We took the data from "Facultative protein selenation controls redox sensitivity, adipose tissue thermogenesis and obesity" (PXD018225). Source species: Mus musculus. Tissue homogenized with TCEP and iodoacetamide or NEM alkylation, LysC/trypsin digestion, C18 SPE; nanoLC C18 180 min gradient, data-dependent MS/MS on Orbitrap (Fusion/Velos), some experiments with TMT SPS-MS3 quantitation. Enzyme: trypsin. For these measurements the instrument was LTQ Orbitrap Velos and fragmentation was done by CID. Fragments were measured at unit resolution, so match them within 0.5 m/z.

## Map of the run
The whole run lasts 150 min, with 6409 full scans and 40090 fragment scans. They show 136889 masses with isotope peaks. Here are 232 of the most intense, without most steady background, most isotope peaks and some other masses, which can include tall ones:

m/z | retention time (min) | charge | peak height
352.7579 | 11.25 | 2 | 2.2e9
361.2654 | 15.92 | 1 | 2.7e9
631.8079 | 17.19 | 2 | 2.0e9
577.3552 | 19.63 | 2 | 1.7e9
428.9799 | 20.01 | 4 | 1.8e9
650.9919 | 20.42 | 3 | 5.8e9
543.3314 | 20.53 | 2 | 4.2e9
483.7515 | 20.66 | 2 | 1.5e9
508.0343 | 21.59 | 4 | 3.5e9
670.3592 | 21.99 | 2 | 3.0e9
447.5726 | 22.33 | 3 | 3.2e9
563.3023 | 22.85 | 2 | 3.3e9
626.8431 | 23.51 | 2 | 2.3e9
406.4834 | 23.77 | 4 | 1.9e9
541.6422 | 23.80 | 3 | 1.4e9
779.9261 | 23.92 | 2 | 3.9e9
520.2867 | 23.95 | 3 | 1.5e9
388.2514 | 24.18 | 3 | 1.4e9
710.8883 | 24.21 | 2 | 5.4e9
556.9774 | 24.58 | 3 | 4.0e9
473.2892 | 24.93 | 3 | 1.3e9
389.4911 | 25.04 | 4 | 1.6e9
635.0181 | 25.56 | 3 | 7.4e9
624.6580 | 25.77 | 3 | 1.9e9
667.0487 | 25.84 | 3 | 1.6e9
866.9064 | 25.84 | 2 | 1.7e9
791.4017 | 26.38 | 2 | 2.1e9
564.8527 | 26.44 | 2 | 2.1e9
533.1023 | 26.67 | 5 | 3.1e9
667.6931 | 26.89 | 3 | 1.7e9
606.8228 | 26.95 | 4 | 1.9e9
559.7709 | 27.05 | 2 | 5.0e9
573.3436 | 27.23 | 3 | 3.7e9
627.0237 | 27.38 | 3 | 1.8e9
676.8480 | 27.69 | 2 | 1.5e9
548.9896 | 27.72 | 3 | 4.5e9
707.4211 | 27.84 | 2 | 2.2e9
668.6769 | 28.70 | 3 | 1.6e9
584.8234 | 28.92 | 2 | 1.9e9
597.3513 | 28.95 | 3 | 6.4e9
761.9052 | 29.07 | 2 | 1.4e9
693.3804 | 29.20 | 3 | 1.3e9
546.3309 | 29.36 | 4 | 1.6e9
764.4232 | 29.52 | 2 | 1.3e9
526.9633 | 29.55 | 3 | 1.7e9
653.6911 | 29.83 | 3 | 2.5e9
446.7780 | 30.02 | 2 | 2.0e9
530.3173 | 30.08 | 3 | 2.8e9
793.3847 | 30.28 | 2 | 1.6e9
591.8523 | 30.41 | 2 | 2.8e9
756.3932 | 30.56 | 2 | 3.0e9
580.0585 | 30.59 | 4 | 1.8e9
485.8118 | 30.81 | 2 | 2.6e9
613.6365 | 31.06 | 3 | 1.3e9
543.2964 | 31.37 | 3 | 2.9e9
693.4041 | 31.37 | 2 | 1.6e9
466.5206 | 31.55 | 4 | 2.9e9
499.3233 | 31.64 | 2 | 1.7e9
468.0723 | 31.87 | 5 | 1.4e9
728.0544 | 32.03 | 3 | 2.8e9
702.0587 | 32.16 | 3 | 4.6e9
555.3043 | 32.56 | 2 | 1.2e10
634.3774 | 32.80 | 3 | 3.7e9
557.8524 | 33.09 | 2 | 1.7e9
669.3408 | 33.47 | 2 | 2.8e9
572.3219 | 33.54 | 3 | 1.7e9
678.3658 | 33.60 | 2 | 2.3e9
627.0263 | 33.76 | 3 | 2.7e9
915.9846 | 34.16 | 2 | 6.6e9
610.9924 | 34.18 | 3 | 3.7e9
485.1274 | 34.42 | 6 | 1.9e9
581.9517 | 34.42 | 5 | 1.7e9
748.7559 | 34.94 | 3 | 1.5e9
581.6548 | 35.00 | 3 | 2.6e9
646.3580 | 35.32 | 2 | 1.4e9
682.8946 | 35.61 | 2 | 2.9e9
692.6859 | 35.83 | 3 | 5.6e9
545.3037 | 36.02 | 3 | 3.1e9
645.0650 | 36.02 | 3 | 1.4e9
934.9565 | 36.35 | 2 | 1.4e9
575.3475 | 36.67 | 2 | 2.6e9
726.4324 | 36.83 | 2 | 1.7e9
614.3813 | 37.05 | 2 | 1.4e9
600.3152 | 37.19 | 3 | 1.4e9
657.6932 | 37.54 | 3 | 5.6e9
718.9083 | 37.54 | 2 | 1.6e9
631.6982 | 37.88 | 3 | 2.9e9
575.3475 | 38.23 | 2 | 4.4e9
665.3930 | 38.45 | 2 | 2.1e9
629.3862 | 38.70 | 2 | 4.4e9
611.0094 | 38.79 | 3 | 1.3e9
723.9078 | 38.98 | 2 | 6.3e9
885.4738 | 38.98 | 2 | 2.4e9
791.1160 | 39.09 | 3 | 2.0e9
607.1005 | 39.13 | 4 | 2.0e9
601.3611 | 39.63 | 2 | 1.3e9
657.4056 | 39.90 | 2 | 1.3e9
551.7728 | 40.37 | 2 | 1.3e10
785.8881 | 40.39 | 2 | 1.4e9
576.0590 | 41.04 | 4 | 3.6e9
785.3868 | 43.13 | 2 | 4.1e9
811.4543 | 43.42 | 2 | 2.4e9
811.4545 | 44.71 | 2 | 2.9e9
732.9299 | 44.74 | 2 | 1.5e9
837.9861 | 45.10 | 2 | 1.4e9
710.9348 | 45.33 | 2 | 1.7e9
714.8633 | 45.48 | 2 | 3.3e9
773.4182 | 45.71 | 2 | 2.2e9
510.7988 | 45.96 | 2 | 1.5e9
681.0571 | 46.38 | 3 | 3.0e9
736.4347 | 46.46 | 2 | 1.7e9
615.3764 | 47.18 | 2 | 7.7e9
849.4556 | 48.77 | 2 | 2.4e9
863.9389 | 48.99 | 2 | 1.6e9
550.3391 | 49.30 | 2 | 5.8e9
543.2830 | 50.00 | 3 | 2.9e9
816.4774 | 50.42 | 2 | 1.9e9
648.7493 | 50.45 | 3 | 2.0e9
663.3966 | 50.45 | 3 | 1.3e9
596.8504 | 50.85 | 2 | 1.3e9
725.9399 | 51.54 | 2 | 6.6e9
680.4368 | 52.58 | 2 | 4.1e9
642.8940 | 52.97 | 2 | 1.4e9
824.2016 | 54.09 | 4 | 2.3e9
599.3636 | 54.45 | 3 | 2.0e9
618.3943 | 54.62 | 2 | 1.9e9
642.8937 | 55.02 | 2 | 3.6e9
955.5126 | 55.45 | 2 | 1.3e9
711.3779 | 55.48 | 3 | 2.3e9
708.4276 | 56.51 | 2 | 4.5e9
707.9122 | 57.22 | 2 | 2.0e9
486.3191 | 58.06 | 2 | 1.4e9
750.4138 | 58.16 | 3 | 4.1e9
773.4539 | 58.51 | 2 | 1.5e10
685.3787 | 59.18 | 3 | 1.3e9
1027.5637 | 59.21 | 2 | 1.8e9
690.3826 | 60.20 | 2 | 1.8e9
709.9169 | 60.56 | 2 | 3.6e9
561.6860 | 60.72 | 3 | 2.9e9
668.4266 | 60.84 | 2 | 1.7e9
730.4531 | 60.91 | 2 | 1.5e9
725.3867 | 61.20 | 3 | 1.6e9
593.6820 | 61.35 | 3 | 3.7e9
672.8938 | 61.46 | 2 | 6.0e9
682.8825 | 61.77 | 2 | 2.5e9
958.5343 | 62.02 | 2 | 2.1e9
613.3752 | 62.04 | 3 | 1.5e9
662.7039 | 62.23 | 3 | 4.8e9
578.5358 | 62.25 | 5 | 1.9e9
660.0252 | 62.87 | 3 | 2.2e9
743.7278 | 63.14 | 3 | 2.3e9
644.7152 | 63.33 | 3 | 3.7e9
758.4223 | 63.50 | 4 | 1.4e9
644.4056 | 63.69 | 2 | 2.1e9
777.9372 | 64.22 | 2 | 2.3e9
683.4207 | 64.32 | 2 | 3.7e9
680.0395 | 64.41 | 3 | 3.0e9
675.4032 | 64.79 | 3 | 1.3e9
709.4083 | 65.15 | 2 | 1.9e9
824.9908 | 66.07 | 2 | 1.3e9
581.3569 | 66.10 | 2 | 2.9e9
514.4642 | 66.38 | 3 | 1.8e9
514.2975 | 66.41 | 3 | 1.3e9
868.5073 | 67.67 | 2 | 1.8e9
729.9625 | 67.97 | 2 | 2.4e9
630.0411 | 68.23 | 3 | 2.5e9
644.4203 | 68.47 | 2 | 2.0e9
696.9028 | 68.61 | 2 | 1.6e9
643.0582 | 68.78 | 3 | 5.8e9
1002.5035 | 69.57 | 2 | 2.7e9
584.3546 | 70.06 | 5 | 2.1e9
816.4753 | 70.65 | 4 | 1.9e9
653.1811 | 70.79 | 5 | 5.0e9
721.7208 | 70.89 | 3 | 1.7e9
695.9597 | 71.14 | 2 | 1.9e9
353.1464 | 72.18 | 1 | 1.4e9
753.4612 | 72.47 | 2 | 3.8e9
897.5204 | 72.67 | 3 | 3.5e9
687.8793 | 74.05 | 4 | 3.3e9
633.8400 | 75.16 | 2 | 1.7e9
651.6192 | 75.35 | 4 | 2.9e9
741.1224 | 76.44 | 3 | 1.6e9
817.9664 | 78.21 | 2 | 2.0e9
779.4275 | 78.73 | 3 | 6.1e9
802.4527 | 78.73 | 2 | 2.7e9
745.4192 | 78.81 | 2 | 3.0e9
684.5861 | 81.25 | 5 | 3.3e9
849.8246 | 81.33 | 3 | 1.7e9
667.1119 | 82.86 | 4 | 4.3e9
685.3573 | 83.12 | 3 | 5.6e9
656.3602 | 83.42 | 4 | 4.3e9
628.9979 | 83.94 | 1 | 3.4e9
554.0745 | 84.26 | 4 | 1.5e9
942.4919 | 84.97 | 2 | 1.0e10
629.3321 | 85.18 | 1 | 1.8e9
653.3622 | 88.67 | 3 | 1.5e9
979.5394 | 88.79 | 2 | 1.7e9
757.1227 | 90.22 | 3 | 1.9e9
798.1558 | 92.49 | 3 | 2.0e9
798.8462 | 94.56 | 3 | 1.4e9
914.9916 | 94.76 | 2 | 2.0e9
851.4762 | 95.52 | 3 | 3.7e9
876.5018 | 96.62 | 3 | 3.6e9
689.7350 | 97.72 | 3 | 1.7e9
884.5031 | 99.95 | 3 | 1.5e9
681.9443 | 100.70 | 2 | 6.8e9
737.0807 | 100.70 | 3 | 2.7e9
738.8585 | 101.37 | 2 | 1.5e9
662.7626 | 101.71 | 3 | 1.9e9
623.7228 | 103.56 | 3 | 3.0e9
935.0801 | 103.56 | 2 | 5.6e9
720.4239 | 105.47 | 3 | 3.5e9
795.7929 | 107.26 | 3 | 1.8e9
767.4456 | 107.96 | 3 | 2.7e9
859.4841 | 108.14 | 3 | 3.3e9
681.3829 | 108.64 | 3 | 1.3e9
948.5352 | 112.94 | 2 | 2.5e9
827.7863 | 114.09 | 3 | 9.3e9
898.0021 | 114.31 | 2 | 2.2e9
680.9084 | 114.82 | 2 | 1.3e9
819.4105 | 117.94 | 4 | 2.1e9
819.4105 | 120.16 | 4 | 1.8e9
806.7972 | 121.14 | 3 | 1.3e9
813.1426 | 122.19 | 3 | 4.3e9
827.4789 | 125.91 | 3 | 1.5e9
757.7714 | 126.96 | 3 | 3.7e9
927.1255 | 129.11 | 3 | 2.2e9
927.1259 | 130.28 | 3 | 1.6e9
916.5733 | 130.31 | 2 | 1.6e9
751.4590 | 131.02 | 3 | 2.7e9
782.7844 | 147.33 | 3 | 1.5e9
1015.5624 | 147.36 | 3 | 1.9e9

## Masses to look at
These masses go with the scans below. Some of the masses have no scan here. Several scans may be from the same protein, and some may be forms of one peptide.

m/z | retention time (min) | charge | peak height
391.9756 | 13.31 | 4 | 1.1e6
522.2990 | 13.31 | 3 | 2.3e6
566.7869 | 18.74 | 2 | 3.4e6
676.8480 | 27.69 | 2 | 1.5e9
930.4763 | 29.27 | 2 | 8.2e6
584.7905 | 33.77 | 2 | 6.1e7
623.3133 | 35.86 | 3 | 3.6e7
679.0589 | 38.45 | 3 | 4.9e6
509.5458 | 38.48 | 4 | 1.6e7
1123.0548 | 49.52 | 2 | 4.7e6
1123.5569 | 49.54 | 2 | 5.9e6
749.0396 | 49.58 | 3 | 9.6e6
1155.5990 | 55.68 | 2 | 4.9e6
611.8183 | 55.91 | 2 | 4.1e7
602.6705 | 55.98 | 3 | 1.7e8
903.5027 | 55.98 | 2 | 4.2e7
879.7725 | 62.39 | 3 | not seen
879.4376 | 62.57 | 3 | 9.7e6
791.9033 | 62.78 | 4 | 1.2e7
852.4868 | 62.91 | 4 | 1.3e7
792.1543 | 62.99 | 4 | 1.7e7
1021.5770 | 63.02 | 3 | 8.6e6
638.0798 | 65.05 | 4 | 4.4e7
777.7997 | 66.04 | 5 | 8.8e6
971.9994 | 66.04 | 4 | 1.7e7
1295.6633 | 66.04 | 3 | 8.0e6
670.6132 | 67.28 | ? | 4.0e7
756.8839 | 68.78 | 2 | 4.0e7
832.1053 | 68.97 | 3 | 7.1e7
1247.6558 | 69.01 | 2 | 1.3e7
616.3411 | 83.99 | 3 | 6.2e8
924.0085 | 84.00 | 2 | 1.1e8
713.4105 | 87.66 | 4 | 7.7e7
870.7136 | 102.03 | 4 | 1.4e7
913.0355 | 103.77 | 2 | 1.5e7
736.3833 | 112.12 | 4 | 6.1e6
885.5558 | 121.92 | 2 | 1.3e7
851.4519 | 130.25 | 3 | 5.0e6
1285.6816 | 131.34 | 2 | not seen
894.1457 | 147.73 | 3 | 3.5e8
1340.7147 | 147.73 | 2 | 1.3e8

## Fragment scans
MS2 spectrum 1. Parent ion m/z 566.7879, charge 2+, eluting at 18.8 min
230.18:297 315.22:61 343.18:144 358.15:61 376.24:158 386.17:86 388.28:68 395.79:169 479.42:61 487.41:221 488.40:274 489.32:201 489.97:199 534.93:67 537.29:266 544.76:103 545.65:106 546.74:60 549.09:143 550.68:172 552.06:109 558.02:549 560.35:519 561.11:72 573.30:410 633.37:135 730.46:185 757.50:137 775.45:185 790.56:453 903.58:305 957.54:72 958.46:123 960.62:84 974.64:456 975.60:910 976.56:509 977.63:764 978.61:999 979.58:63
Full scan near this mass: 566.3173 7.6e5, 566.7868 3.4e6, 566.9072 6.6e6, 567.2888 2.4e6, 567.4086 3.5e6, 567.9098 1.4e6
Marked peaks:
b1	358.15
y2-NH3	386.17
y6^2	388.28
precursor-H2O^2	558.02
b3	560.35
y4	573.30
b5	730.46
y6	775.45
b6	958.46
Peptide: [TMT6plex]-QSDGLC[Nethylmaleimide]R
How sure: 90%
Protein: Tyrosine-protein kinase Lyn (Lyn, P25911)

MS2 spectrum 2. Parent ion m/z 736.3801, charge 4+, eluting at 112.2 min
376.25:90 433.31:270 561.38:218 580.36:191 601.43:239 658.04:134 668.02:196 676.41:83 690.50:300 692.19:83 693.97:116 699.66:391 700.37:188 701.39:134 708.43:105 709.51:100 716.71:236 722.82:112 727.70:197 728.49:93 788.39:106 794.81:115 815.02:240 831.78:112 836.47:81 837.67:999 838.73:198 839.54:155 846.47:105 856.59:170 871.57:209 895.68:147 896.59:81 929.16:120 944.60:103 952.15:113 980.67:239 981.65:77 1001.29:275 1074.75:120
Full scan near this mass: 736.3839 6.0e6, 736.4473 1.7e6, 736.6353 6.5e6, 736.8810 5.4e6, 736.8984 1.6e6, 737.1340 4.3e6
Marked peaks:
y1	376.25
y3	561.38
b7^2	601.43
b8^2	658.04
y4	676.41
b15^3	699.66
b9^2	708.43
y13^2	815.02
y6	846.47
y14^2	871.57
b12^2	895.68
y15^2	929.16
b13^2	952.15
b14^2	980.67
Peptide: [TMT6plex]-FMVNC[Nethylmaleimide]HDLTFNILGHIGDNAK[TMT6plex]
How sure: 90%
Protein: Dedicator of cytokinesis protein 11 (Dock11, A2AF47)

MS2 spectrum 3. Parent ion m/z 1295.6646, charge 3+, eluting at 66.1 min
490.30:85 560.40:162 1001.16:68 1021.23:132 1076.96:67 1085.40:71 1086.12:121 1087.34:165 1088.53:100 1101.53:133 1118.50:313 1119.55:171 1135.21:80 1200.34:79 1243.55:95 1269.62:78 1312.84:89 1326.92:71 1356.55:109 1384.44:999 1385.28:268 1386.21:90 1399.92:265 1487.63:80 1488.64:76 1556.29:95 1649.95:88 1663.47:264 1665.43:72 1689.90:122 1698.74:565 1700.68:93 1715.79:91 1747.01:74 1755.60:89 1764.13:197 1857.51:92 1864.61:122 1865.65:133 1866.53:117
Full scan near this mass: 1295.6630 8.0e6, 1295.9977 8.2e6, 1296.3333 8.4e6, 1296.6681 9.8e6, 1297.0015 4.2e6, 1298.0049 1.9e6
Marked peaks:
b2	490.30
y3	560.40
b16^2	1001.16
y17^2	1021.23
b8	1087.34
b8 isotope	1088.53
y8-NH3	1101.53
y8	1118.50
y8 isotope	1119.55
b10-H2O	1243.55
y22^2	1312.84
b23^2	1326.92
y23^2	1356.55
b24^2	1384.44
y24^2	1399.92
b12	1487.63
b12 isotope	1488.64
y29^2	1649.95
b29^2	1663.47
y30^2 or b14-NH3	1698.74
b14	1715.79
b31^2	1755.60
y31^2	1764.13
Peptide: [TMT6plex]-EMPGSNIESSPEVEERPAVLSALDQSQSQPSK[TMT6plex]
How sure: 90%
Protein: Serine/arginine repetitive matrix protein 2 (Srrm2, Q8BTI8)

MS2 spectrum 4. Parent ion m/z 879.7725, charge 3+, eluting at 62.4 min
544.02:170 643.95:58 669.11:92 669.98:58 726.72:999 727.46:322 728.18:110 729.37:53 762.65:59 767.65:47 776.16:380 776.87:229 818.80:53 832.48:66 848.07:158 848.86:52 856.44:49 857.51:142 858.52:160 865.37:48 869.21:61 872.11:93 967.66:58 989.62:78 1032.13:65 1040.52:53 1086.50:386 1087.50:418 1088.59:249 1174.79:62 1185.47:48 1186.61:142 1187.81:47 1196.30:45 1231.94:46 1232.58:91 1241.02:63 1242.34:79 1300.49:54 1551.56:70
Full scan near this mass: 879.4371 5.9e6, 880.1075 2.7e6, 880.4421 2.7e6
Marked peaks:
y9^2	544.02
b8^2	669.11
b9^2	726.72
b4	762.65
b10^2	776.16
b14^2	967.66
y8	989.62
y9	1086.50
b18^2	1231.94
Peptide: [TMT6plex]-RVYNFC[Nethylmaleimide]AQDVPSAQQWVDR selected as M+1
How sure: 80%
Not ruled out: [TMT6plex]-RVYN[Deamidated]FC[Nethylmaleimide]AQDVPSAQQWVDR [5%]
Either deamidation, or the instrument picked a heavier isotope.
Protein: Myotubularin-related protein 5 (Sbf1, Q6ZPE2)

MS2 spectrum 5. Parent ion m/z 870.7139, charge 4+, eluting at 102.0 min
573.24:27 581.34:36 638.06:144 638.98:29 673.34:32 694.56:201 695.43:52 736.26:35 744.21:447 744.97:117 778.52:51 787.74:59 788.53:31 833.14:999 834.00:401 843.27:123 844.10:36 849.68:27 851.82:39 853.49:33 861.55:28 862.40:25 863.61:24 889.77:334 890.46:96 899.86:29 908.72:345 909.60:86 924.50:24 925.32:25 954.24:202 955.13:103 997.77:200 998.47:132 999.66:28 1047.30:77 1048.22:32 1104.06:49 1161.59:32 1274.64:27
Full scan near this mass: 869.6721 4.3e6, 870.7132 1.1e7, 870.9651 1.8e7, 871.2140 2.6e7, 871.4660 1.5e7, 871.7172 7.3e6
Marked peaks:
b10^2	638.06
b4	673.34
b11^2	694.56
b12^2	744.21
b13-H2O^2	778.52
y12^2	833.14
b14-H2O^2	843.27
y13^2 or y5	889.77
b15^2	908.72
y14^2	954.24
y15^2	997.77
y16^2	1047.30
b9	1161.59
b10	1274.64
Peptide: [TMT6plex]-DQSLSSNSILLVSELPEDGFTEEDIRK[TMT6plex]
How sure: 90%
Protein: Zinc finger protein 638 (Znf638, Q61464)

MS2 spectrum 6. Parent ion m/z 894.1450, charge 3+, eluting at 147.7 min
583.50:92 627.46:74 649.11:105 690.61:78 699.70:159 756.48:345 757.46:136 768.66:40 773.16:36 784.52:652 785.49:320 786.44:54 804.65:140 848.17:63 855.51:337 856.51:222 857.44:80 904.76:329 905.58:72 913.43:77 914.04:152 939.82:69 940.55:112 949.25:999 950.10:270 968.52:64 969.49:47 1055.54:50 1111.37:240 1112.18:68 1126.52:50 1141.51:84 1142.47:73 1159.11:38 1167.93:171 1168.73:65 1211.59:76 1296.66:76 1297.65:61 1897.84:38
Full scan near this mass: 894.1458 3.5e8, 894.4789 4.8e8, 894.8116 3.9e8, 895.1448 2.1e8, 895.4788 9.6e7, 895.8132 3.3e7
Marked peaks:
b4	627.46
b11^2	649.11
b12-H2O^2	690.61
b12^2	699.70
b5	756.48
b5 isotope	757.46
y7	784.52
y7 isotope	785.49
b13-H2O^2	804.65
y8	855.51
y8 isotope	856.51
b15-H2O^2	904.76
b15^2	913.43
b16^2	949.25
y10	1055.54
b19^2	1111.37
b9	1126.52
b20^2	1167.93
b11	1296.66
b11 isotope	1297.65
Peptide: [TMT6plex]-ALNVEPDGTGLTC[Nethylmaleimide]SLAPNILSQL
How sure: 90%
Protein: Peroxiredoxin-5, mitochondrial (Prdx5, P99029)

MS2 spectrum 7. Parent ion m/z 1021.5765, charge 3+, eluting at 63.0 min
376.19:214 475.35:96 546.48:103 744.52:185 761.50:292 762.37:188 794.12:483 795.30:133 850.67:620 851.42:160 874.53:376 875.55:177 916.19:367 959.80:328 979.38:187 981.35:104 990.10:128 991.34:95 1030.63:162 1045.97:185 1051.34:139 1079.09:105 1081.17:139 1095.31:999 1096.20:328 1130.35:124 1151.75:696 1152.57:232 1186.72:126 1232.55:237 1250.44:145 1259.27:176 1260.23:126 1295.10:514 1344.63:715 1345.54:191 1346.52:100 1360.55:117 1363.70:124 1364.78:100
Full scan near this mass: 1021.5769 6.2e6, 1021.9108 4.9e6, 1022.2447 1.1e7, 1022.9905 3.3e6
Marked peaks:
y1	376.19
y2	475.35
y3	546.48
b10^2 or y5-NH3	744.52
y5	761.50
b11^2	794.12
b12^2	850.67
y6	874.53
y6 isotope	875.55
b13^2	916.19
b14^2	959.80
y8	1030.63
b16^2	1045.97
b17^2	1095.31
b18^2	1151.75
y10	1232.55
b20^2	1259.27
b21^2	1295.10
b22^2	1344.63
y22^2	1360.55
y11	1363.70
y11 isotope	1364.78
Peptide: [TMT6plex]-NPK[TMT6plex]PSSETSTVLMSDGVLSQAVK[TMT6plex]
How sure: 99%
Protein: G-patch domain and KOW motifs-containing protein (Gpkow, Q56A08)

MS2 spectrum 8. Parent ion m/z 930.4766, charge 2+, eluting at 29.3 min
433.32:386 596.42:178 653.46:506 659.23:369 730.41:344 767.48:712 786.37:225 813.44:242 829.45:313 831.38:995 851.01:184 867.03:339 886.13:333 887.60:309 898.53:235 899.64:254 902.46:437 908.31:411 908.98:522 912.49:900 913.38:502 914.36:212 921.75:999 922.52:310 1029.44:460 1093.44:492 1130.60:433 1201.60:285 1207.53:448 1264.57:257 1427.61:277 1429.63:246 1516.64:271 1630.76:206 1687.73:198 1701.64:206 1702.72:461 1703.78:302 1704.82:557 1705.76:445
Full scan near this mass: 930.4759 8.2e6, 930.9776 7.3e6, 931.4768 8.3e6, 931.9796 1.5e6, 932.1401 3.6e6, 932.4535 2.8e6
Marked peaks:
y2	433.32
y3	596.42
y4	653.46
b3	659.23
b4	730.41
y5	767.48
b5-H2O	813.44
b5	831.38
precursor-H2O^2	921.75
y7	1029.44
b7	1093.44
y8	1130.60
y9	1201.60
b8	1207.53
b9	1264.57
b10	1427.61
y10	1429.63
y11	1516.64
Peptide: [TMT6plex]-NSC[Nethylmaleimide]ATVYNGYGK[TMT6plex]
How sure: 99%
Protein: Fibronectin type III domain-containing protein 3B (Fndc3b, Q6NWW9)

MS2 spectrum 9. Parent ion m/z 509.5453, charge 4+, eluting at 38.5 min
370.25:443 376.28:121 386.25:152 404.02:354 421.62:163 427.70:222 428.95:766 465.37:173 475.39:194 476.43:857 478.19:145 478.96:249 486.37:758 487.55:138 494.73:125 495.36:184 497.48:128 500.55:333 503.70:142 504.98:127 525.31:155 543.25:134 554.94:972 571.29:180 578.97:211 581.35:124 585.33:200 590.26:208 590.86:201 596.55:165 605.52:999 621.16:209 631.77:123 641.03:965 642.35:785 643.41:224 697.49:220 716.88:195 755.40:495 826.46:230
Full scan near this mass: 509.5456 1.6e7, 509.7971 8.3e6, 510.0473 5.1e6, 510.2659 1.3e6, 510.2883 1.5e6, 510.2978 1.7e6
Marked peaks:
y7^3	370.25
y8^3	404.02
y5^2	428.95
y6^2	486.37
a2	543.25
y7^2	554.94
b2	571.29
b8^2	590.26
y8^2	605.52
y9^2	641.03
b3	642.35
b3 isotope	643.41
y10^2	697.49
b4	755.40
b5	826.46
Peptide: [TMT6plex]-C[Nethylmaleimide]LALATHDNPLK[TMT6plex]R
How sure: 99%
Protein: Sarcoplasmic/endoplasmic reticulum calcium ATPase 2 (Atp2a2, O55143)

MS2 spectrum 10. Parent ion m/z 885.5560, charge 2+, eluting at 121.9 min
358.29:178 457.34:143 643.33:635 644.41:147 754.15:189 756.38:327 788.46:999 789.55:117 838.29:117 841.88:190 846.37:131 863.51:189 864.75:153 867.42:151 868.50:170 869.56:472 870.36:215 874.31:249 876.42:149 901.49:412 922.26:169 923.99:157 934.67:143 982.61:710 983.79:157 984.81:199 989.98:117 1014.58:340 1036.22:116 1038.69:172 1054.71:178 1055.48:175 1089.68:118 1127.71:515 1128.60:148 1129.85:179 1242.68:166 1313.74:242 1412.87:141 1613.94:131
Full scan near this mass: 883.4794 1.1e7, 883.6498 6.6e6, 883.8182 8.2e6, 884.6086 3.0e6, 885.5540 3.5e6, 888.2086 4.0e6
Marked peaks:
b1	358.29
b2	457.34
b4	643.33
b4 isotope	644.41
b5	756.38
y5	788.46
y5 isotope	789.55
b6	869.56
b6 isotope	870.36
precursor-H2O^2	876.42
y6	901.49
b7	982.61
b7 isotope	983.79
y7	1014.58
y8	1127.71
y8 isotope	1128.60
y9	1242.68
y10	1313.74
y11	1412.87
Peptide: [TMT6plex]-QVADIILPMLAK[TMT6plex]
How sure: 99%
Protein: Huntingtin (Htt, P42859)

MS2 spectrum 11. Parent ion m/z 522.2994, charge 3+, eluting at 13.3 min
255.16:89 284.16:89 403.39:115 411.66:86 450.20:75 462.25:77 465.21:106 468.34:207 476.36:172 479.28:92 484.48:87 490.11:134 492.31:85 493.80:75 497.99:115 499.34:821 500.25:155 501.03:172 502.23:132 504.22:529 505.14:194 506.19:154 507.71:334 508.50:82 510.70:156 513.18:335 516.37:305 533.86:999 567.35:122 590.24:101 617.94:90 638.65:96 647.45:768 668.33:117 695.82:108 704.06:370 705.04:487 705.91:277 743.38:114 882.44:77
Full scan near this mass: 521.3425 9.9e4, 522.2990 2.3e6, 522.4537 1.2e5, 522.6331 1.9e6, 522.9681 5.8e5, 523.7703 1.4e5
Marked peaks:
y2-NH3	255.16
b3^2	284.16
b5^2	411.66
b2	468.34
b6^2	476.36
y4	499.34
y4 isotope	500.25
precursor-H2O^3	516.37
b7^2	533.86
b3	567.35
b8^2	590.24
y10^2	617.94
b9^2	647.45
b10^2	695.82
y6	743.38
y7-NH3	882.44
Peptide: [TMT6plex]-THVVREDLNPR
How sure: 99%
Protein: Extended synaptotagmin-1 (Esyt1, Q3U7R1)

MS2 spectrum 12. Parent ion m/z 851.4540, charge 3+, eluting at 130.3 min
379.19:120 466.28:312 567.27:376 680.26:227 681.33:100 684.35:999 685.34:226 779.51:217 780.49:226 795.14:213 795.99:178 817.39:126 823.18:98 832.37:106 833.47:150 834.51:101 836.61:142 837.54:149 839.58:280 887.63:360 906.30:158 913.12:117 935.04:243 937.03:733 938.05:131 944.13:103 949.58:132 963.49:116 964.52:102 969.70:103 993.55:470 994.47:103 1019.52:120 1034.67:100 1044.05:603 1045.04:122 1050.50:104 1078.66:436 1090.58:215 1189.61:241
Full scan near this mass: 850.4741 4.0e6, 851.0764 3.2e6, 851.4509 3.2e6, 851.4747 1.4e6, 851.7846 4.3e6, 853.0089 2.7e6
Marked peaks:
y3	379.19
y4	466.28
y5	567.27
y6	680.26
y6 isotope	681.33
b6	684.35
b6 isotope	685.34
y7	779.51
y8-NH3	833.47
y8-NH3 isotope	834.51
b19^2	887.63
y20^2	935.04
b20^2	937.03
b9	949.58
y9	963.49
b21^2	993.55
y10	1034.67
b22^2	1044.05
b23-H2O^2	1078.66
b25^2	1189.61
Peptide: [TMT6plex]-D[Dehydrated]GGSGVPPAGPGAASEALAVLTSFGR
How sure: 25%
Not ruled out: [TMT6plex]-DGGS[Dehydrated]GVPPAGPGAASEALAVLTSFGR [10%]
The peaks do not settle the modification site.
Protein: Extended synaptotagmin-1 (Esyt1, Q3U7R1), if the peptide is right

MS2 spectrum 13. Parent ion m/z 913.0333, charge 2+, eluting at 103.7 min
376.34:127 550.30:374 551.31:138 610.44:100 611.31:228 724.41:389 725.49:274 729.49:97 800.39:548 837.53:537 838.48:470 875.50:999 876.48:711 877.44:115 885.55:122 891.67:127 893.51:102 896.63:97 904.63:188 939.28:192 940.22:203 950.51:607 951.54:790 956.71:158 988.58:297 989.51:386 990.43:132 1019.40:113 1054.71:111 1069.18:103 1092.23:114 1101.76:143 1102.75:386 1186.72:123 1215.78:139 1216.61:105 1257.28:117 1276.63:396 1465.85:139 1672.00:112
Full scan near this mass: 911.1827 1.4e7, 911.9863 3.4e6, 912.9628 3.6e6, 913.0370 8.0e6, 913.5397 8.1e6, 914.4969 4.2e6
Marked peaks:
y1	376.34
y3	550.30
y3 isotope	551.31
b3	611.31
b4	724.41
b5	837.53
y6	875.50
y6 isotope	876.48
b6	950.51
y7	988.58
y8	1101.76
Peptide: [TMT6plex]-MSYLLLPLDSSK[TMT6plex]
How sure: 99%
Protein: Myotubularin-related protein 5 (Sbf1, Q6ZPE2)

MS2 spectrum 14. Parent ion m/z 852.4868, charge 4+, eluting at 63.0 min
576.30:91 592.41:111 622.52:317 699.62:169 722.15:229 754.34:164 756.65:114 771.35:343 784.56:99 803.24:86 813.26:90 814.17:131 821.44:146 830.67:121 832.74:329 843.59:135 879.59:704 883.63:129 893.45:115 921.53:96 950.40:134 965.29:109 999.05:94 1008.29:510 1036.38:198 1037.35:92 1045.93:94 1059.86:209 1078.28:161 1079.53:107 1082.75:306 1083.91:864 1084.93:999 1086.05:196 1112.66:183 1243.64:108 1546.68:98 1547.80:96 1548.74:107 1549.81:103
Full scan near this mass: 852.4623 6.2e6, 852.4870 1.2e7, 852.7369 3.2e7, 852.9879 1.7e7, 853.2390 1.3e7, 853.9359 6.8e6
Marked peaks:
b6^2	592.41
y8^2	622.52
b12^3	722.15
y6-NH3	754.34
y6	771.35
y11^2	821.44
b14^3	879.59
b9^2	883.63
b16^3	965.29
b17^3	1008.29
y19^3	1036.38
b12^2	1082.75
y14^2	1112.66
y8	1243.64
Peptide: [TMT6plex]-AC[Nethylmaleimide]ISPK[TMT6plex]PQK[TMT6plex]PWDK[TMT6plex]DAWEIPR
How sure: 99%
Protein: Tyrosine-protein kinase Lyn (Lyn, P25911)

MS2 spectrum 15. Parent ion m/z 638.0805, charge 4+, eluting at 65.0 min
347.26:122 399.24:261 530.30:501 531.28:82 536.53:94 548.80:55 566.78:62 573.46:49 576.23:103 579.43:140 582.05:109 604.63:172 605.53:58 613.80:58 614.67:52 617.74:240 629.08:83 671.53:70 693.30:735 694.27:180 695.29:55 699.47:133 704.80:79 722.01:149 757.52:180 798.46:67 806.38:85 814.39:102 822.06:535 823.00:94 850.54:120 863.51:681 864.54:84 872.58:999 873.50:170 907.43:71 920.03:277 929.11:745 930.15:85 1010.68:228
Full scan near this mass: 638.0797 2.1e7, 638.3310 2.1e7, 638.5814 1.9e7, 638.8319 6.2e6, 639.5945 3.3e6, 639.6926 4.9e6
Marked peaks:
y5^2	347.26
y3	399.24
y4	530.30
y4 isotope	531.28
y13^3	536.53
y14^3	579.43
y10^2	604.63
y15^3	617.74
y5	693.30
y5 isotope	694.27
b4	699.47
b10^2	722.01
b11^2	757.52
y6	806.38
b5	814.39
b12^2	822.06
b13-H2O^2	863.51
b13^2	872.58
y7	907.43
b14-H2O^2	920.03
b14^2	929.11
b15^2	1010.68
Peptide: [TMT6plex]-QLLDDEERITAETLYMSHR
How sure: 99%
Protein: Extended synaptotagmin-1 (Esyt1, Q3U7R1)

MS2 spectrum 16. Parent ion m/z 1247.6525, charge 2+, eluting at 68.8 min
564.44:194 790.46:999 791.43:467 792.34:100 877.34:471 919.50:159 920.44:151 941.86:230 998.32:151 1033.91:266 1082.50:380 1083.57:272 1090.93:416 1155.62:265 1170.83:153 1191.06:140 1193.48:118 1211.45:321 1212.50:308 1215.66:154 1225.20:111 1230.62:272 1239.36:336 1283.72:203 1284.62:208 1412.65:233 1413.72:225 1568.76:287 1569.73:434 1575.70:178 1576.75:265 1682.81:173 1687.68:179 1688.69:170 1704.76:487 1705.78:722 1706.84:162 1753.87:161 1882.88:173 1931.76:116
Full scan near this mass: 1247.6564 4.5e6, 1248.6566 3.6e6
Marked peaks:
y3	564.44
y5	790.46
y5 isotope	791.43
y11^2	877.34
y6	919.50
y13^2	998.32
y7	1082.50
y7 isotope	1083.57
y15^2	1090.93
y17^2	1191.06
y8-H2O	1193.48
y8	1211.45
y8 isotope	1212.50
b10	1283.72
b11	1412.65
b11 isotope	1413.72
y9	1568.76
b12	1575.70
b13-NH3	1687.68
b13-NH3 isotope	1688.69
b13	1704.76
Peptide: NAENAIEALK[TMT6plex]EYEPEMGK[TMT6plex]
How sure: 99%
Protein: Sarcoplasmic/endoplasmic reticulum calcium ATPase 2 (Atp2a2, O55143) (or a close relative)

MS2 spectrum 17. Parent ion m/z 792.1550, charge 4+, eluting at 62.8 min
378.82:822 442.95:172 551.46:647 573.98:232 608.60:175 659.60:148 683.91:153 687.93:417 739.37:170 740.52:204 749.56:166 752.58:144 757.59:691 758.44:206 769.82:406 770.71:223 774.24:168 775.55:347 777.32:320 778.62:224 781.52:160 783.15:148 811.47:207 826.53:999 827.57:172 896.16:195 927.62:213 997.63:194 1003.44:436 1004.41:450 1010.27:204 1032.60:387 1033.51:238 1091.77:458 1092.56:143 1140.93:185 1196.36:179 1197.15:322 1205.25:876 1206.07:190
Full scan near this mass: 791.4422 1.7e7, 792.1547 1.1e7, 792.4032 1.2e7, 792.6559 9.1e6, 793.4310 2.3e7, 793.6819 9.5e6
Marked peaks:
b5^2	378.82
b6^2	442.95
y9^2	551.46
b8^2	573.98
y11^2	659.60
b9^2	687.93
b5-NH3	739.37
y13^2	757.59
b10^2	769.82
y7-NH3	811.47
b11^2	826.53
y15^2	896.16
b21^3	927.62
y8-NH3 or b23^3	997.63
y16^2	1010.27
b15^2	1032.60
y17^2	1091.77
y18^2	1140.93
y19^2	1205.25
Peptide: [TMT6plex]-ARPSDQVYC[Nethylmaleimide]YNPVTDSWSTVRPLR selected as M+1
How sure: 99%
Protein: Kelch repeat and BTB domain-containing protein 11 (Kbtbd11, Q8BNW9)

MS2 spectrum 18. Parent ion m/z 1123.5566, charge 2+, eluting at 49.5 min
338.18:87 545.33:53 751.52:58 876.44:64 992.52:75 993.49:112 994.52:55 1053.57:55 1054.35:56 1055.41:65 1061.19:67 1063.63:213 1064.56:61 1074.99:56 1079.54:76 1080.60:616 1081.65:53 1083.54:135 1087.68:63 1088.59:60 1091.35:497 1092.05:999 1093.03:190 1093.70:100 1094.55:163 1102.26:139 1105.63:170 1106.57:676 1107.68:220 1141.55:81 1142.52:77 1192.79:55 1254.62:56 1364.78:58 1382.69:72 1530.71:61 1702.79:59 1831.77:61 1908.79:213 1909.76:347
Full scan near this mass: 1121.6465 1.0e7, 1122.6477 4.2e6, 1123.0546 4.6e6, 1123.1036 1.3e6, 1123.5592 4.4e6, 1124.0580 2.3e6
Marked peaks:
y2	338.18
b3	545.33
b7	992.52
b8-H2O	1087.68
b8	1105.63
y10	1141.55
b9	1192.79
y11	1254.62
y12-H2O	1364.78
y12	1382.69
b16	1908.79
Peptide: [TMT6plex]-GEEATFQISGLQSN[Deamidated]TDYR
How sure: 55%
Not ruled out: [TMT6plex]-GEEATFQISGLQ[Deamidated]SNTDYR [20%]; [TMT6plex]-GEEATFQISGLQSNTDYR selected as M+1 [5%]
Either deamidation, or the instrument picked a heavier isotope.
Protein: Fibronectin type III domain-containing protein 3B (Fndc3b, Q6NWW9)

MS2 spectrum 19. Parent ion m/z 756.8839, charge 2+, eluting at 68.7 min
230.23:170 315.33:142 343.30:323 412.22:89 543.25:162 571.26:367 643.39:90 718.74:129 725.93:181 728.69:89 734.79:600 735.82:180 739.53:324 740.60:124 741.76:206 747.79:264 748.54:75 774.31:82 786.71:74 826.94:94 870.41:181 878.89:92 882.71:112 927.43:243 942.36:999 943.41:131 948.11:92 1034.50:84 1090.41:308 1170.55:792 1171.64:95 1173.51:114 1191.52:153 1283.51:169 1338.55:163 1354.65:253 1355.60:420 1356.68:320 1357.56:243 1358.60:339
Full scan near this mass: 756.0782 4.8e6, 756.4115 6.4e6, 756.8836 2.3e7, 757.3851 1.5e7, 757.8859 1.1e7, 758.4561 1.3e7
Marked peaks:
a1	315.33
b1	343.30
a2	543.25
b2	571.26
y5	643.39
b4	739.53
b4 isotope	740.60
precursor-H2O^2	747.79
y6	774.31
b5	870.41
b6	927.43
y8	942.36
y8 isotope	943.41
b7	1090.41
y9	1170.55
y9 isotope	1171.64
b8-H2O	1173.51
b8	1191.52
b9	1338.55
Peptide: [TMT6plex]-LC[Nethylmaleimide]PAMGYTFR
How sure: 99%
Protein: Fibronectin type III domain-containing protein 3B (Fndc3b, Q6NWW9)

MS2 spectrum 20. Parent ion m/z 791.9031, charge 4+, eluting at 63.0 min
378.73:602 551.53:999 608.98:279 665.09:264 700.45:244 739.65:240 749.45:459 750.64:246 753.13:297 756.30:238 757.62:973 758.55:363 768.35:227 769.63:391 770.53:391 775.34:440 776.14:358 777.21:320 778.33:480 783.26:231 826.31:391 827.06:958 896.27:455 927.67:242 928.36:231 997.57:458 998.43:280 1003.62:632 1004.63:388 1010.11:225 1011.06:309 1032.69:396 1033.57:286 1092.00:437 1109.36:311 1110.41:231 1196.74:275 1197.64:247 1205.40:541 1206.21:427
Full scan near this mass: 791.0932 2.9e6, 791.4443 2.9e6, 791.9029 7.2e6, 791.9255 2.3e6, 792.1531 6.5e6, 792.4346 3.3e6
Marked peaks:
b5^2	378.73
y9^2	551.53
y10^2	608.98
b5	756.30
y13^2	757.62
b10^2	769.63
b11^2	826.31
y15^2	896.27
b21^3	927.67
b23^3 or y8-NH3	997.57
y16^2	1010.11
b15^2	1032.69
y17^2	1092.00
y19^2	1205.40
Peptide: [TMT6plex]-ARPSDQVYC[Nethylmaleimide]YNPVTDSWSTVRPLR
How sure: 90%
Protein: Kelch repeat and BTB domain-containing protein 11 (Kbtbd11, Q8BNW9)

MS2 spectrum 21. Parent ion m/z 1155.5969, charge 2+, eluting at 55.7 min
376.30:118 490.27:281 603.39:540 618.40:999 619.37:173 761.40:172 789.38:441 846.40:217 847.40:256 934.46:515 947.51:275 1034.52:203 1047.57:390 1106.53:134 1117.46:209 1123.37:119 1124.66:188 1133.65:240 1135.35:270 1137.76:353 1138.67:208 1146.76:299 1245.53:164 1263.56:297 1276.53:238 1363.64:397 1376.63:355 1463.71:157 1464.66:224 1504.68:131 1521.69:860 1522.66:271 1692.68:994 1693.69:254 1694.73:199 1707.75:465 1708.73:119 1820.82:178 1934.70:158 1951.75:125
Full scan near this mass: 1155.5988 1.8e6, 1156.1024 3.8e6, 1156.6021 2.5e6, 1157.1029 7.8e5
Marked peaks:
y1	376.30
b2	490.27
b3	603.39
y4	618.40
y4 isotope	619.37
a4 or y13^2	761.40
b4	789.38
b5	846.40
y6	847.40
y7	934.46
b6	947.51
b7	1034.52
y8	1047.57
b8-H2O	1117.46
precursor-H2O^2	1146.76
b9-H2O	1245.53
b9	1263.56
y10	1276.53
y11	1363.64
b10	1376.63
b11	1463.71
y12	1464.66
y13-NH3	1504.68
y13	1521.69
y13 isotope	1522.66
b13	1692.68
b13 isotope	1693.69
y14	1707.75
y14 isotope	1708.73
y15	1820.82
y16	1951.75
Peptide: [TMT6plex]-EMLWGTSTQLSNDGNAK[TMT6plex]
How sure: 99%
Protein: Dedicator of cytokinesis protein 11 (Dock11, A2AF47)

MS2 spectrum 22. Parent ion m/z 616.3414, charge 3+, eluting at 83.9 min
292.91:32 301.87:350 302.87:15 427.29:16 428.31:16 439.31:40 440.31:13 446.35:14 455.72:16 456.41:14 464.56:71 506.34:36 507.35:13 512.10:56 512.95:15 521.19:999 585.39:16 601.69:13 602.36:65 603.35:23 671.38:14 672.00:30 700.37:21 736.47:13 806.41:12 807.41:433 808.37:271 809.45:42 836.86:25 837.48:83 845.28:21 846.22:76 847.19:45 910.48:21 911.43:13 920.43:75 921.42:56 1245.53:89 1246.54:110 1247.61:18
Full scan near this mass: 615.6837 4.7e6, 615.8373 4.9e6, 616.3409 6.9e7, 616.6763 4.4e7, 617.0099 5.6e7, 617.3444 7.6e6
Marked peaks:
y5^2	301.87
y8^2	464.56
b2	506.34
b2 isotope	507.35
y9^2	521.19
y5	602.36
y5 isotope	603.35
y6-NH3	700.37
b4	807.41
b4 isotope	808.37
b12^2	836.86
y8-NH3	910.48
y8-NH3 isotope	911.43
b5	920.43
b5 isotope	921.42
b8	1245.53
Peptide: [TMT6plex]-FEWDLPLDGTLRR
How sure: 90%
Protein: Extended synaptotagmin-1 (Esyt1, Q3U7R1)

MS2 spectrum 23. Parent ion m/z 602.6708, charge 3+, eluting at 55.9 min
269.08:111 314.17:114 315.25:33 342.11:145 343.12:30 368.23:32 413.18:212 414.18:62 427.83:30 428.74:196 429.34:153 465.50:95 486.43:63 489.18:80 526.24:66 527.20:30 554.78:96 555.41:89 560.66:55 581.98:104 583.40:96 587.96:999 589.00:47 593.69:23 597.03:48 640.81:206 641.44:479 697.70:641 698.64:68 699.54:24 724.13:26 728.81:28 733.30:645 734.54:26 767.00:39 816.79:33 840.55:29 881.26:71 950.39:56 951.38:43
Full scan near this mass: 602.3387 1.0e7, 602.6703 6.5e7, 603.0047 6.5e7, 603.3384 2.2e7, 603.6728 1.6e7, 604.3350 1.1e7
Against scan 9, this peptide measures about 229.16 Da lighter. The peaks in common include scan 9's y5^2, y6^2, y7^2, y9^2 and y10^2. Shifted by that mass: that scan's b2 to 342.11, b3 to 413.18, b4 to 526.24.
Marked peaks:
a2	314.17
b2	342.11
b3	413.18
b3 isotope	414.18
y5^2	428.74
y10^3	465.50
y6^2	486.43
y11^3	489.18
b4	526.24
b4 isotope	527.20
y7^2	554.78
y9^2	640.81
y10^2	697.70
y11^2	733.30
b8	950.39
Peptide: C[Nethylmaleimide]LALATHDNPLK[TMT6plex]R
How sure: 99%
Protein: Sarcoplasmic/endoplasmic reticulum calcium ATPase 2 (Atp2a2, O55143)

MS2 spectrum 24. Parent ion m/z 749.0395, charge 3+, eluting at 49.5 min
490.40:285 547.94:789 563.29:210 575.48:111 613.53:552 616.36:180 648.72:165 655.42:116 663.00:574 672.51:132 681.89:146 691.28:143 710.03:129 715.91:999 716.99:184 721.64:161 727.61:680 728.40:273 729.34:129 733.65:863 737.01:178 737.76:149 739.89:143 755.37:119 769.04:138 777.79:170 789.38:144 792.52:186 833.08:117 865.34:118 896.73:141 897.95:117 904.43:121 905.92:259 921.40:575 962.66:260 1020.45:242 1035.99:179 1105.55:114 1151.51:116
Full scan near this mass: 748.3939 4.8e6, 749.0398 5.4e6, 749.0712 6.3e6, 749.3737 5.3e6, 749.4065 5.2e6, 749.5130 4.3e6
Marked peaks:
b4	616.36
b11^2	681.89
y12^2	691.28
b12-H2O^2	737.01
y6	755.37
b13^2	789.38
y7-H2O	865.34
b17^2	1035.99
b8	1105.55
Peptide: [TMT6plex]-GEEATFQISGLQSNTDYR
How sure: 90%
Protein: Fibronectin type III domain-containing protein 3B (Fndc3b, Q6NWW9)

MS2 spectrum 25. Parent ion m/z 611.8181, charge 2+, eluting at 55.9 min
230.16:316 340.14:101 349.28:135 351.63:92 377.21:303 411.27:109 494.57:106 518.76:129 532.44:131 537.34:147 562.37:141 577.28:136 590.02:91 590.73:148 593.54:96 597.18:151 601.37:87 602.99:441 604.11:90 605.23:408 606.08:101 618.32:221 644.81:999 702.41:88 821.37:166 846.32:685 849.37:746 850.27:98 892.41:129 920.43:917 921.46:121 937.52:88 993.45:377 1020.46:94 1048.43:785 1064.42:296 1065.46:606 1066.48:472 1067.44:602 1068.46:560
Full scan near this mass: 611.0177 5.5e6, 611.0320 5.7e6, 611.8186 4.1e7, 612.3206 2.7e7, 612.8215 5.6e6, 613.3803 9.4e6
Marked peaks:
a1	349.28
b1	377.21
a2	577.28
precursor-H2O^2	602.99
b2	605.23
b2 isotope	606.08
y5	618.32
b3	702.41
a4	821.37
y6	846.32
b4	849.37
b4 isotope	850.27
a5	892.41
b5	920.43
b5 isotope	921.46
a6	1020.46
b6	1048.43
Peptide: [TMT6plex]-FC[Nethylmaleimide]PFAQR
How sure: 99%
Protein: Glutathione S-transferase omega-1 (Gsto1, O09131)

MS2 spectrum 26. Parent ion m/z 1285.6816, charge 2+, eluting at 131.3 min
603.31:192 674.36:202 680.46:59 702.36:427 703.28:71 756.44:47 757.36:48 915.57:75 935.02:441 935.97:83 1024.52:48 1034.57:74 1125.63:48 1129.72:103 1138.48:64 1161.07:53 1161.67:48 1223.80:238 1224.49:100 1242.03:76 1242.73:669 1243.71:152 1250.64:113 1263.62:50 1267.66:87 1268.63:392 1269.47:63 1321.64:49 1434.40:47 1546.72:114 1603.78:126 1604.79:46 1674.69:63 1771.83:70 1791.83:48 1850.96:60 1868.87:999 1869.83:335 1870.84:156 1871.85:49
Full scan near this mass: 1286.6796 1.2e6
Marked peaks:
b5	603.31
a6	674.36
y6	680.46
b6	702.36
b6 isotope	703.28
y20^2	935.02
b10	1024.52
y10	1034.57
y12	1250.64
y13	1321.64
y16	1546.72
y17	1603.78
y17 isotope	1604.79
y18	1674.69
y19	1771.83
b19	1791.83
y20-H2O	1850.96
y20	1868.87
y20 isotope	1869.83
Peptide: [TMT6plex]-DGGSGVPPAGPGAASEALAVLTSFGR
How sure: 90%
Protein: Extended synaptotagmin-1 (Esyt1, Q3U7R1)

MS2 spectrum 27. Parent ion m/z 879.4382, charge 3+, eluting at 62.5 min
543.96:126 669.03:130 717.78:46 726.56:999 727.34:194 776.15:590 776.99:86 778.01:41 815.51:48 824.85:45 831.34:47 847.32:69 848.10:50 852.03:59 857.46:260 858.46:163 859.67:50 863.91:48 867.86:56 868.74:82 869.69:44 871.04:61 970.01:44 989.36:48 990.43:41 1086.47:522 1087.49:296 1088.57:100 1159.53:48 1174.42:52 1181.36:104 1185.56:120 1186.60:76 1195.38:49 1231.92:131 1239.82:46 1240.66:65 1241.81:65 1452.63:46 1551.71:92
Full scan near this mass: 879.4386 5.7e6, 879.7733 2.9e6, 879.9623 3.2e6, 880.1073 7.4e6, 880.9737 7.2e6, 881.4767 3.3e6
Marked peaks:
y9^2	543.96
b8^2	669.03
b9^2	726.56
b10^2	776.15
b11-H2O^2	815.51
y6	831.34
b12^2	867.86
y8	989.36
y9	1086.47
y9 isotope	1087.49
b17^2	1174.42
y10	1185.56
y10 isotope	1186.60
b18^2	1231.92
Peptide: [TMT6plex]-RVYNFC[Nethylmaleimide]AQDVPSAQQWVDR
How sure: 99%
Protein: Myotubularin-related protein 5 (Sbf1, Q6ZPE2)

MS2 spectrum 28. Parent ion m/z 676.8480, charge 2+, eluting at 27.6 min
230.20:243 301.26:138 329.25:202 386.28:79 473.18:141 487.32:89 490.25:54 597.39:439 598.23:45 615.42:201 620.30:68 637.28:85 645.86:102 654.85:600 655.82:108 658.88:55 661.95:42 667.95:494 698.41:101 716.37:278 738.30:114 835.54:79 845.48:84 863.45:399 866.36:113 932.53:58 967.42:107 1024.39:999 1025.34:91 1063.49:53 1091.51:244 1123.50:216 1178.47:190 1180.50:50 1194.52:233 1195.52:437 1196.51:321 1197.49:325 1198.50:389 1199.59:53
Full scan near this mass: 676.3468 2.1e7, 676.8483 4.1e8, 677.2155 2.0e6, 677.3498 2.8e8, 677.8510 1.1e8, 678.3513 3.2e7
Marked peaks:
a1	301.26
b1	329.25
b2	386.28
y3-NH3	473.18
b3	487.32
y3	490.25
b4-H2O	597.39
b4	615.42
y4-NH3	620.30
y4	637.28
precursor-H2O^2	667.95
b5-H2O	698.41
b5	716.37
y5	738.30
a6	835.54
b6-H2O	845.48
b6	863.45
y6	866.36
y7	967.42
y8	1024.39
y8 isotope	1025.34
a7	1063.49
b7	1091.51
b8	1178.47
Peptide: [TMT6plex]-VGTQTFC[Nethylmaleimide]SR
How sure: 99%
Protein: Extended synaptotagmin-1 (Esyt1, Q3U7R1)

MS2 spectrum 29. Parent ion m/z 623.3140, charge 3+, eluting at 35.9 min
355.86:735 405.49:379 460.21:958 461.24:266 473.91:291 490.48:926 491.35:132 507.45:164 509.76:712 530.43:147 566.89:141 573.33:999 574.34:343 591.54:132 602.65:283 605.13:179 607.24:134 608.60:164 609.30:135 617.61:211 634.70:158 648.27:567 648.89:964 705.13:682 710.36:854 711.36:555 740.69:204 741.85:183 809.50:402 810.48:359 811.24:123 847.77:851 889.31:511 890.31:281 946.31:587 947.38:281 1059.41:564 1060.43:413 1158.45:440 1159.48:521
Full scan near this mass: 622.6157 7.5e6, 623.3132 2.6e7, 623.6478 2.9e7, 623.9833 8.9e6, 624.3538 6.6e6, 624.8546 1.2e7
Marked peaks:
y6^2	355.86
y7^2	405.49
y4	460.21
y4 isotope	461.24
y9^2	490.48
b7^2	530.43
y5	573.33
y5 isotope	574.34
y11^2	605.13
precursor-H2O^3	617.61
b9^2	648.27
b10^2	705.13
y6	710.36
b11^2	740.69
y7	809.50
b13^2	847.77
b5	889.31
b5 isotope	890.31
b6	946.31
b6 isotope	947.38
b7	1059.41
b7 isotope	1060.43
b8	1158.45
Peptide: [TMT6plex]-C[Nethylmaleimide]SDNDGIVHIAVDR
How sure: 99%
Protein: Inner nuclear membrane protein Man1 (Lemd3, Q9WU40)

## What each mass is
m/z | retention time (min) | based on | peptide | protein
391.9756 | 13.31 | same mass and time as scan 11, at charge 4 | [TMT6plex]-THVVREDLNPR | Esyt1
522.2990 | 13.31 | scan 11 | [TMT6plex]-THVVREDLNPR | Esyt1
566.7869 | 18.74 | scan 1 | [TMT6plex]-QSDGLC[Nethylmaleimide]R | Lyn
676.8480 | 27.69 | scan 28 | [TMT6plex]-VGTQTFC[Nethylmaleimide]SR | Esyt1
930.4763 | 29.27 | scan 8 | [TMT6plex]-NSC[Nethylmaleimide]ATVYNGYGK[TMT6plex] | Fndc3b
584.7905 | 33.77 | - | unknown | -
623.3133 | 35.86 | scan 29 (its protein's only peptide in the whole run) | [TMT6plex]-C[Nethylmaleimide]SDNDGIVHIAVDR | Lemd3 (rests on one peptide)
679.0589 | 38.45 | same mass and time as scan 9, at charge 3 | [TMT6plex]-C[Nethylmaleimide]LALATHDNPLK[TMT6plex]R | Atp2a2
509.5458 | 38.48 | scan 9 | [TMT6plex]-C[Nethylmaleimide]LALATHDNPLK[TMT6plex]R | Atp2a2
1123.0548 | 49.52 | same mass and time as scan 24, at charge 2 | [TMT6plex]-GEEATFQISGLQSNTDYR | Fndc3b
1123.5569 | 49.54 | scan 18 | [TMT6plex]-GEEATFQISGLQSN[Deamidated]TDYR (uncertain) | Fndc3b
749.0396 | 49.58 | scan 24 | [TMT6plex]-GEEATFQISGLQSNTDYR | Fndc3b
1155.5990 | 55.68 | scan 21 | [TMT6plex]-EMLWGTSTQLSNDGNAK[TMT6plex] | Dock11
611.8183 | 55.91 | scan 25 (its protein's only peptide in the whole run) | [TMT6plex]-FC[Nethylmaleimide]PFAQR | Gsto1 (rests on one peptide)
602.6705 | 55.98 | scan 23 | C[Nethylmaleimide]LALATHDNPLK[TMT6plex]R | Atp2a2
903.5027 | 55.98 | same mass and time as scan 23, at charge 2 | C[Nethylmaleimide]LALATHDNPLK[TMT6plex]R | Atp2a2
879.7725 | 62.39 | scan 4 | [TMT6plex]-RVYNFC[Nethylmaleimide]AQDVPSAQQWVDR selected as M+1 (uncertain) | Sbf1
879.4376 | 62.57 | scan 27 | [TMT6plex]-RVYNFC[Nethylmaleimide]AQDVPSAQQWVDR | Sbf1
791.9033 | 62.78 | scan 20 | [TMT6plex]-ARPSDQVYC[Nethylmaleimide]YNPVTDSWSTVRPLR | Kbtbd11
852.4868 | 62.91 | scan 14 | [TMT6plex]-AC[Nethylmaleimide]ISPK[TMT6plex]PQK[TMT6plex]PWDK[TMT6plex]DAWEIPR | Lyn
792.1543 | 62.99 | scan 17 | [TMT6plex]-ARPSDQVYC[Nethylmaleimide]YNPVTDSWSTVRPLR selected as M+1 | Kbtbd11
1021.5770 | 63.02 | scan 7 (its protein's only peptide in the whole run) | [TMT6plex]-NPK[TMT6plex]PSSETSTVLMSDGVLSQAVK[TMT6plex] | Gpkow (rests on one peptide)
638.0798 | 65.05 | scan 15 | [TMT6plex]-QLLDDEERITAETLYMSHR | Esyt1
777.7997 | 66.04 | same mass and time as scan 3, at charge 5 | [TMT6plex]-EMPGSNIESSPEVEERPAVLSALDQSQSQPSK[TMT6plex] | Srrm2
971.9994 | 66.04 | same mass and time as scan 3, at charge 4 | [TMT6plex]-EMPGSNIESSPEVEERPAVLSALDQSQSQPSK[TMT6plex] | Srrm2
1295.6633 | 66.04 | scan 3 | [TMT6plex]-EMPGSNIESSPEVEERPAVLSALDQSQSQPSK[TMT6plex] | Srrm2
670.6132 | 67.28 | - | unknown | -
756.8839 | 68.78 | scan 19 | [TMT6plex]-LC[Nethylmaleimide]PAMGYTFR | Fndc3b
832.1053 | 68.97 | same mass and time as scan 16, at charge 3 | NAENAIEALK[TMT6plex]EYEPEMGK[TMT6plex] | Atp2a2 (or a close relative)
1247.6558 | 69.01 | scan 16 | NAENAIEALK[TMT6plex]EYEPEMGK[TMT6plex] | Atp2a2 (or a close relative)
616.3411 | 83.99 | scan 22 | [TMT6plex]-FEWDLPLDGTLRR | Esyt1
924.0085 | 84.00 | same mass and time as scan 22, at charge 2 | [TMT6plex]-FEWDLPLDGTLRR | Esyt1
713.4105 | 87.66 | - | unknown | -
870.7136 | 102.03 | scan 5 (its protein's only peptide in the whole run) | [TMT6plex]-DQSLSSNSILLVSELPEDGFTEEDIRK[TMT6plex] | Znf638 (rests on one peptide)
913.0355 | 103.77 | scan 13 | [TMT6plex]-MSYLLLPLDSSK[TMT6plex] | Sbf1
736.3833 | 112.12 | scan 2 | [TMT6plex]-FMVNC[Nethylmaleimide]HDLTFNILGHIGDNAK[TMT6plex] | Dock11
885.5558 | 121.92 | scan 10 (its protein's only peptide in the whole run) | [TMT6plex]-QVADIILPMLAK[TMT6plex] | Htt (rests on one peptide)
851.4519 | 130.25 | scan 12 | [TMT6plex]-D[Dehydrated]GGSGVPPAGPGAASEALAVLTSFGR (only a guess) | Esyt1, if the peptide is right
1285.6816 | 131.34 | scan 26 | [TMT6plex]-DGGSGVPPAGPGAASEALAVLTSFGR | Esyt1
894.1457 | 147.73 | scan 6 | [TMT6plex]-ALNVEPDGTGLTC[Nethylmaleimide]SLAPNILSQL | Prdx5
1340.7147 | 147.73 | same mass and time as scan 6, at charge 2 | [TMT6plex]-ALNVEPDGTGLTC[Nethylmaleimide]SLAPNILSQL | Prdx5

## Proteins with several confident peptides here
- Scans 1 and 14: 2 peptides of Tyrosine-protein kinase Lyn (Lyn, P25911). These scans cover residues 214-220 and 225-244 of its 512 residues.
- Scans 2 and 21: 2 peptides of Dedicator of cytokinesis protein 11 (Dock11, A2AF47). These scans cover residues 367-387 and 426-442 of its 2073 residues.
- Scans 4, 13 and 27: 2 peptides of Myotubularin-related protein 5 (Sbf1, Q6ZPE2). These scans cover residues 764-775 and 1841-1859 of its 1867 residues.
- Scans 8, 18, 19 and 24: 3 peptides of Fibronectin type III domain-containing protein 3B (Fndc3b, Q6NWW9). These scans cover residues 216-227, 444-453 and 1108-1125 of its 1207 residues.
- Scans 9, 16 and 23: 2 peptides of Sarcoplasmic/endoplasmic reticulum calcium ATPase 2 (Atp2a2, O55143). These scans cover residues 111-128 and 560-572 of its 1044 residues. 1 of the peptides could also come from a close relative.
- Scans 11, 15, 22, 26 and 28: 5 peptides of Extended synaptotagmin-1 (Esyt1, Q3U7R1). These scans cover residues 25-50, 97-115, 354-362, 676-686 and 1029-1041 of its 1092 residues. Scan 12 may belong here too.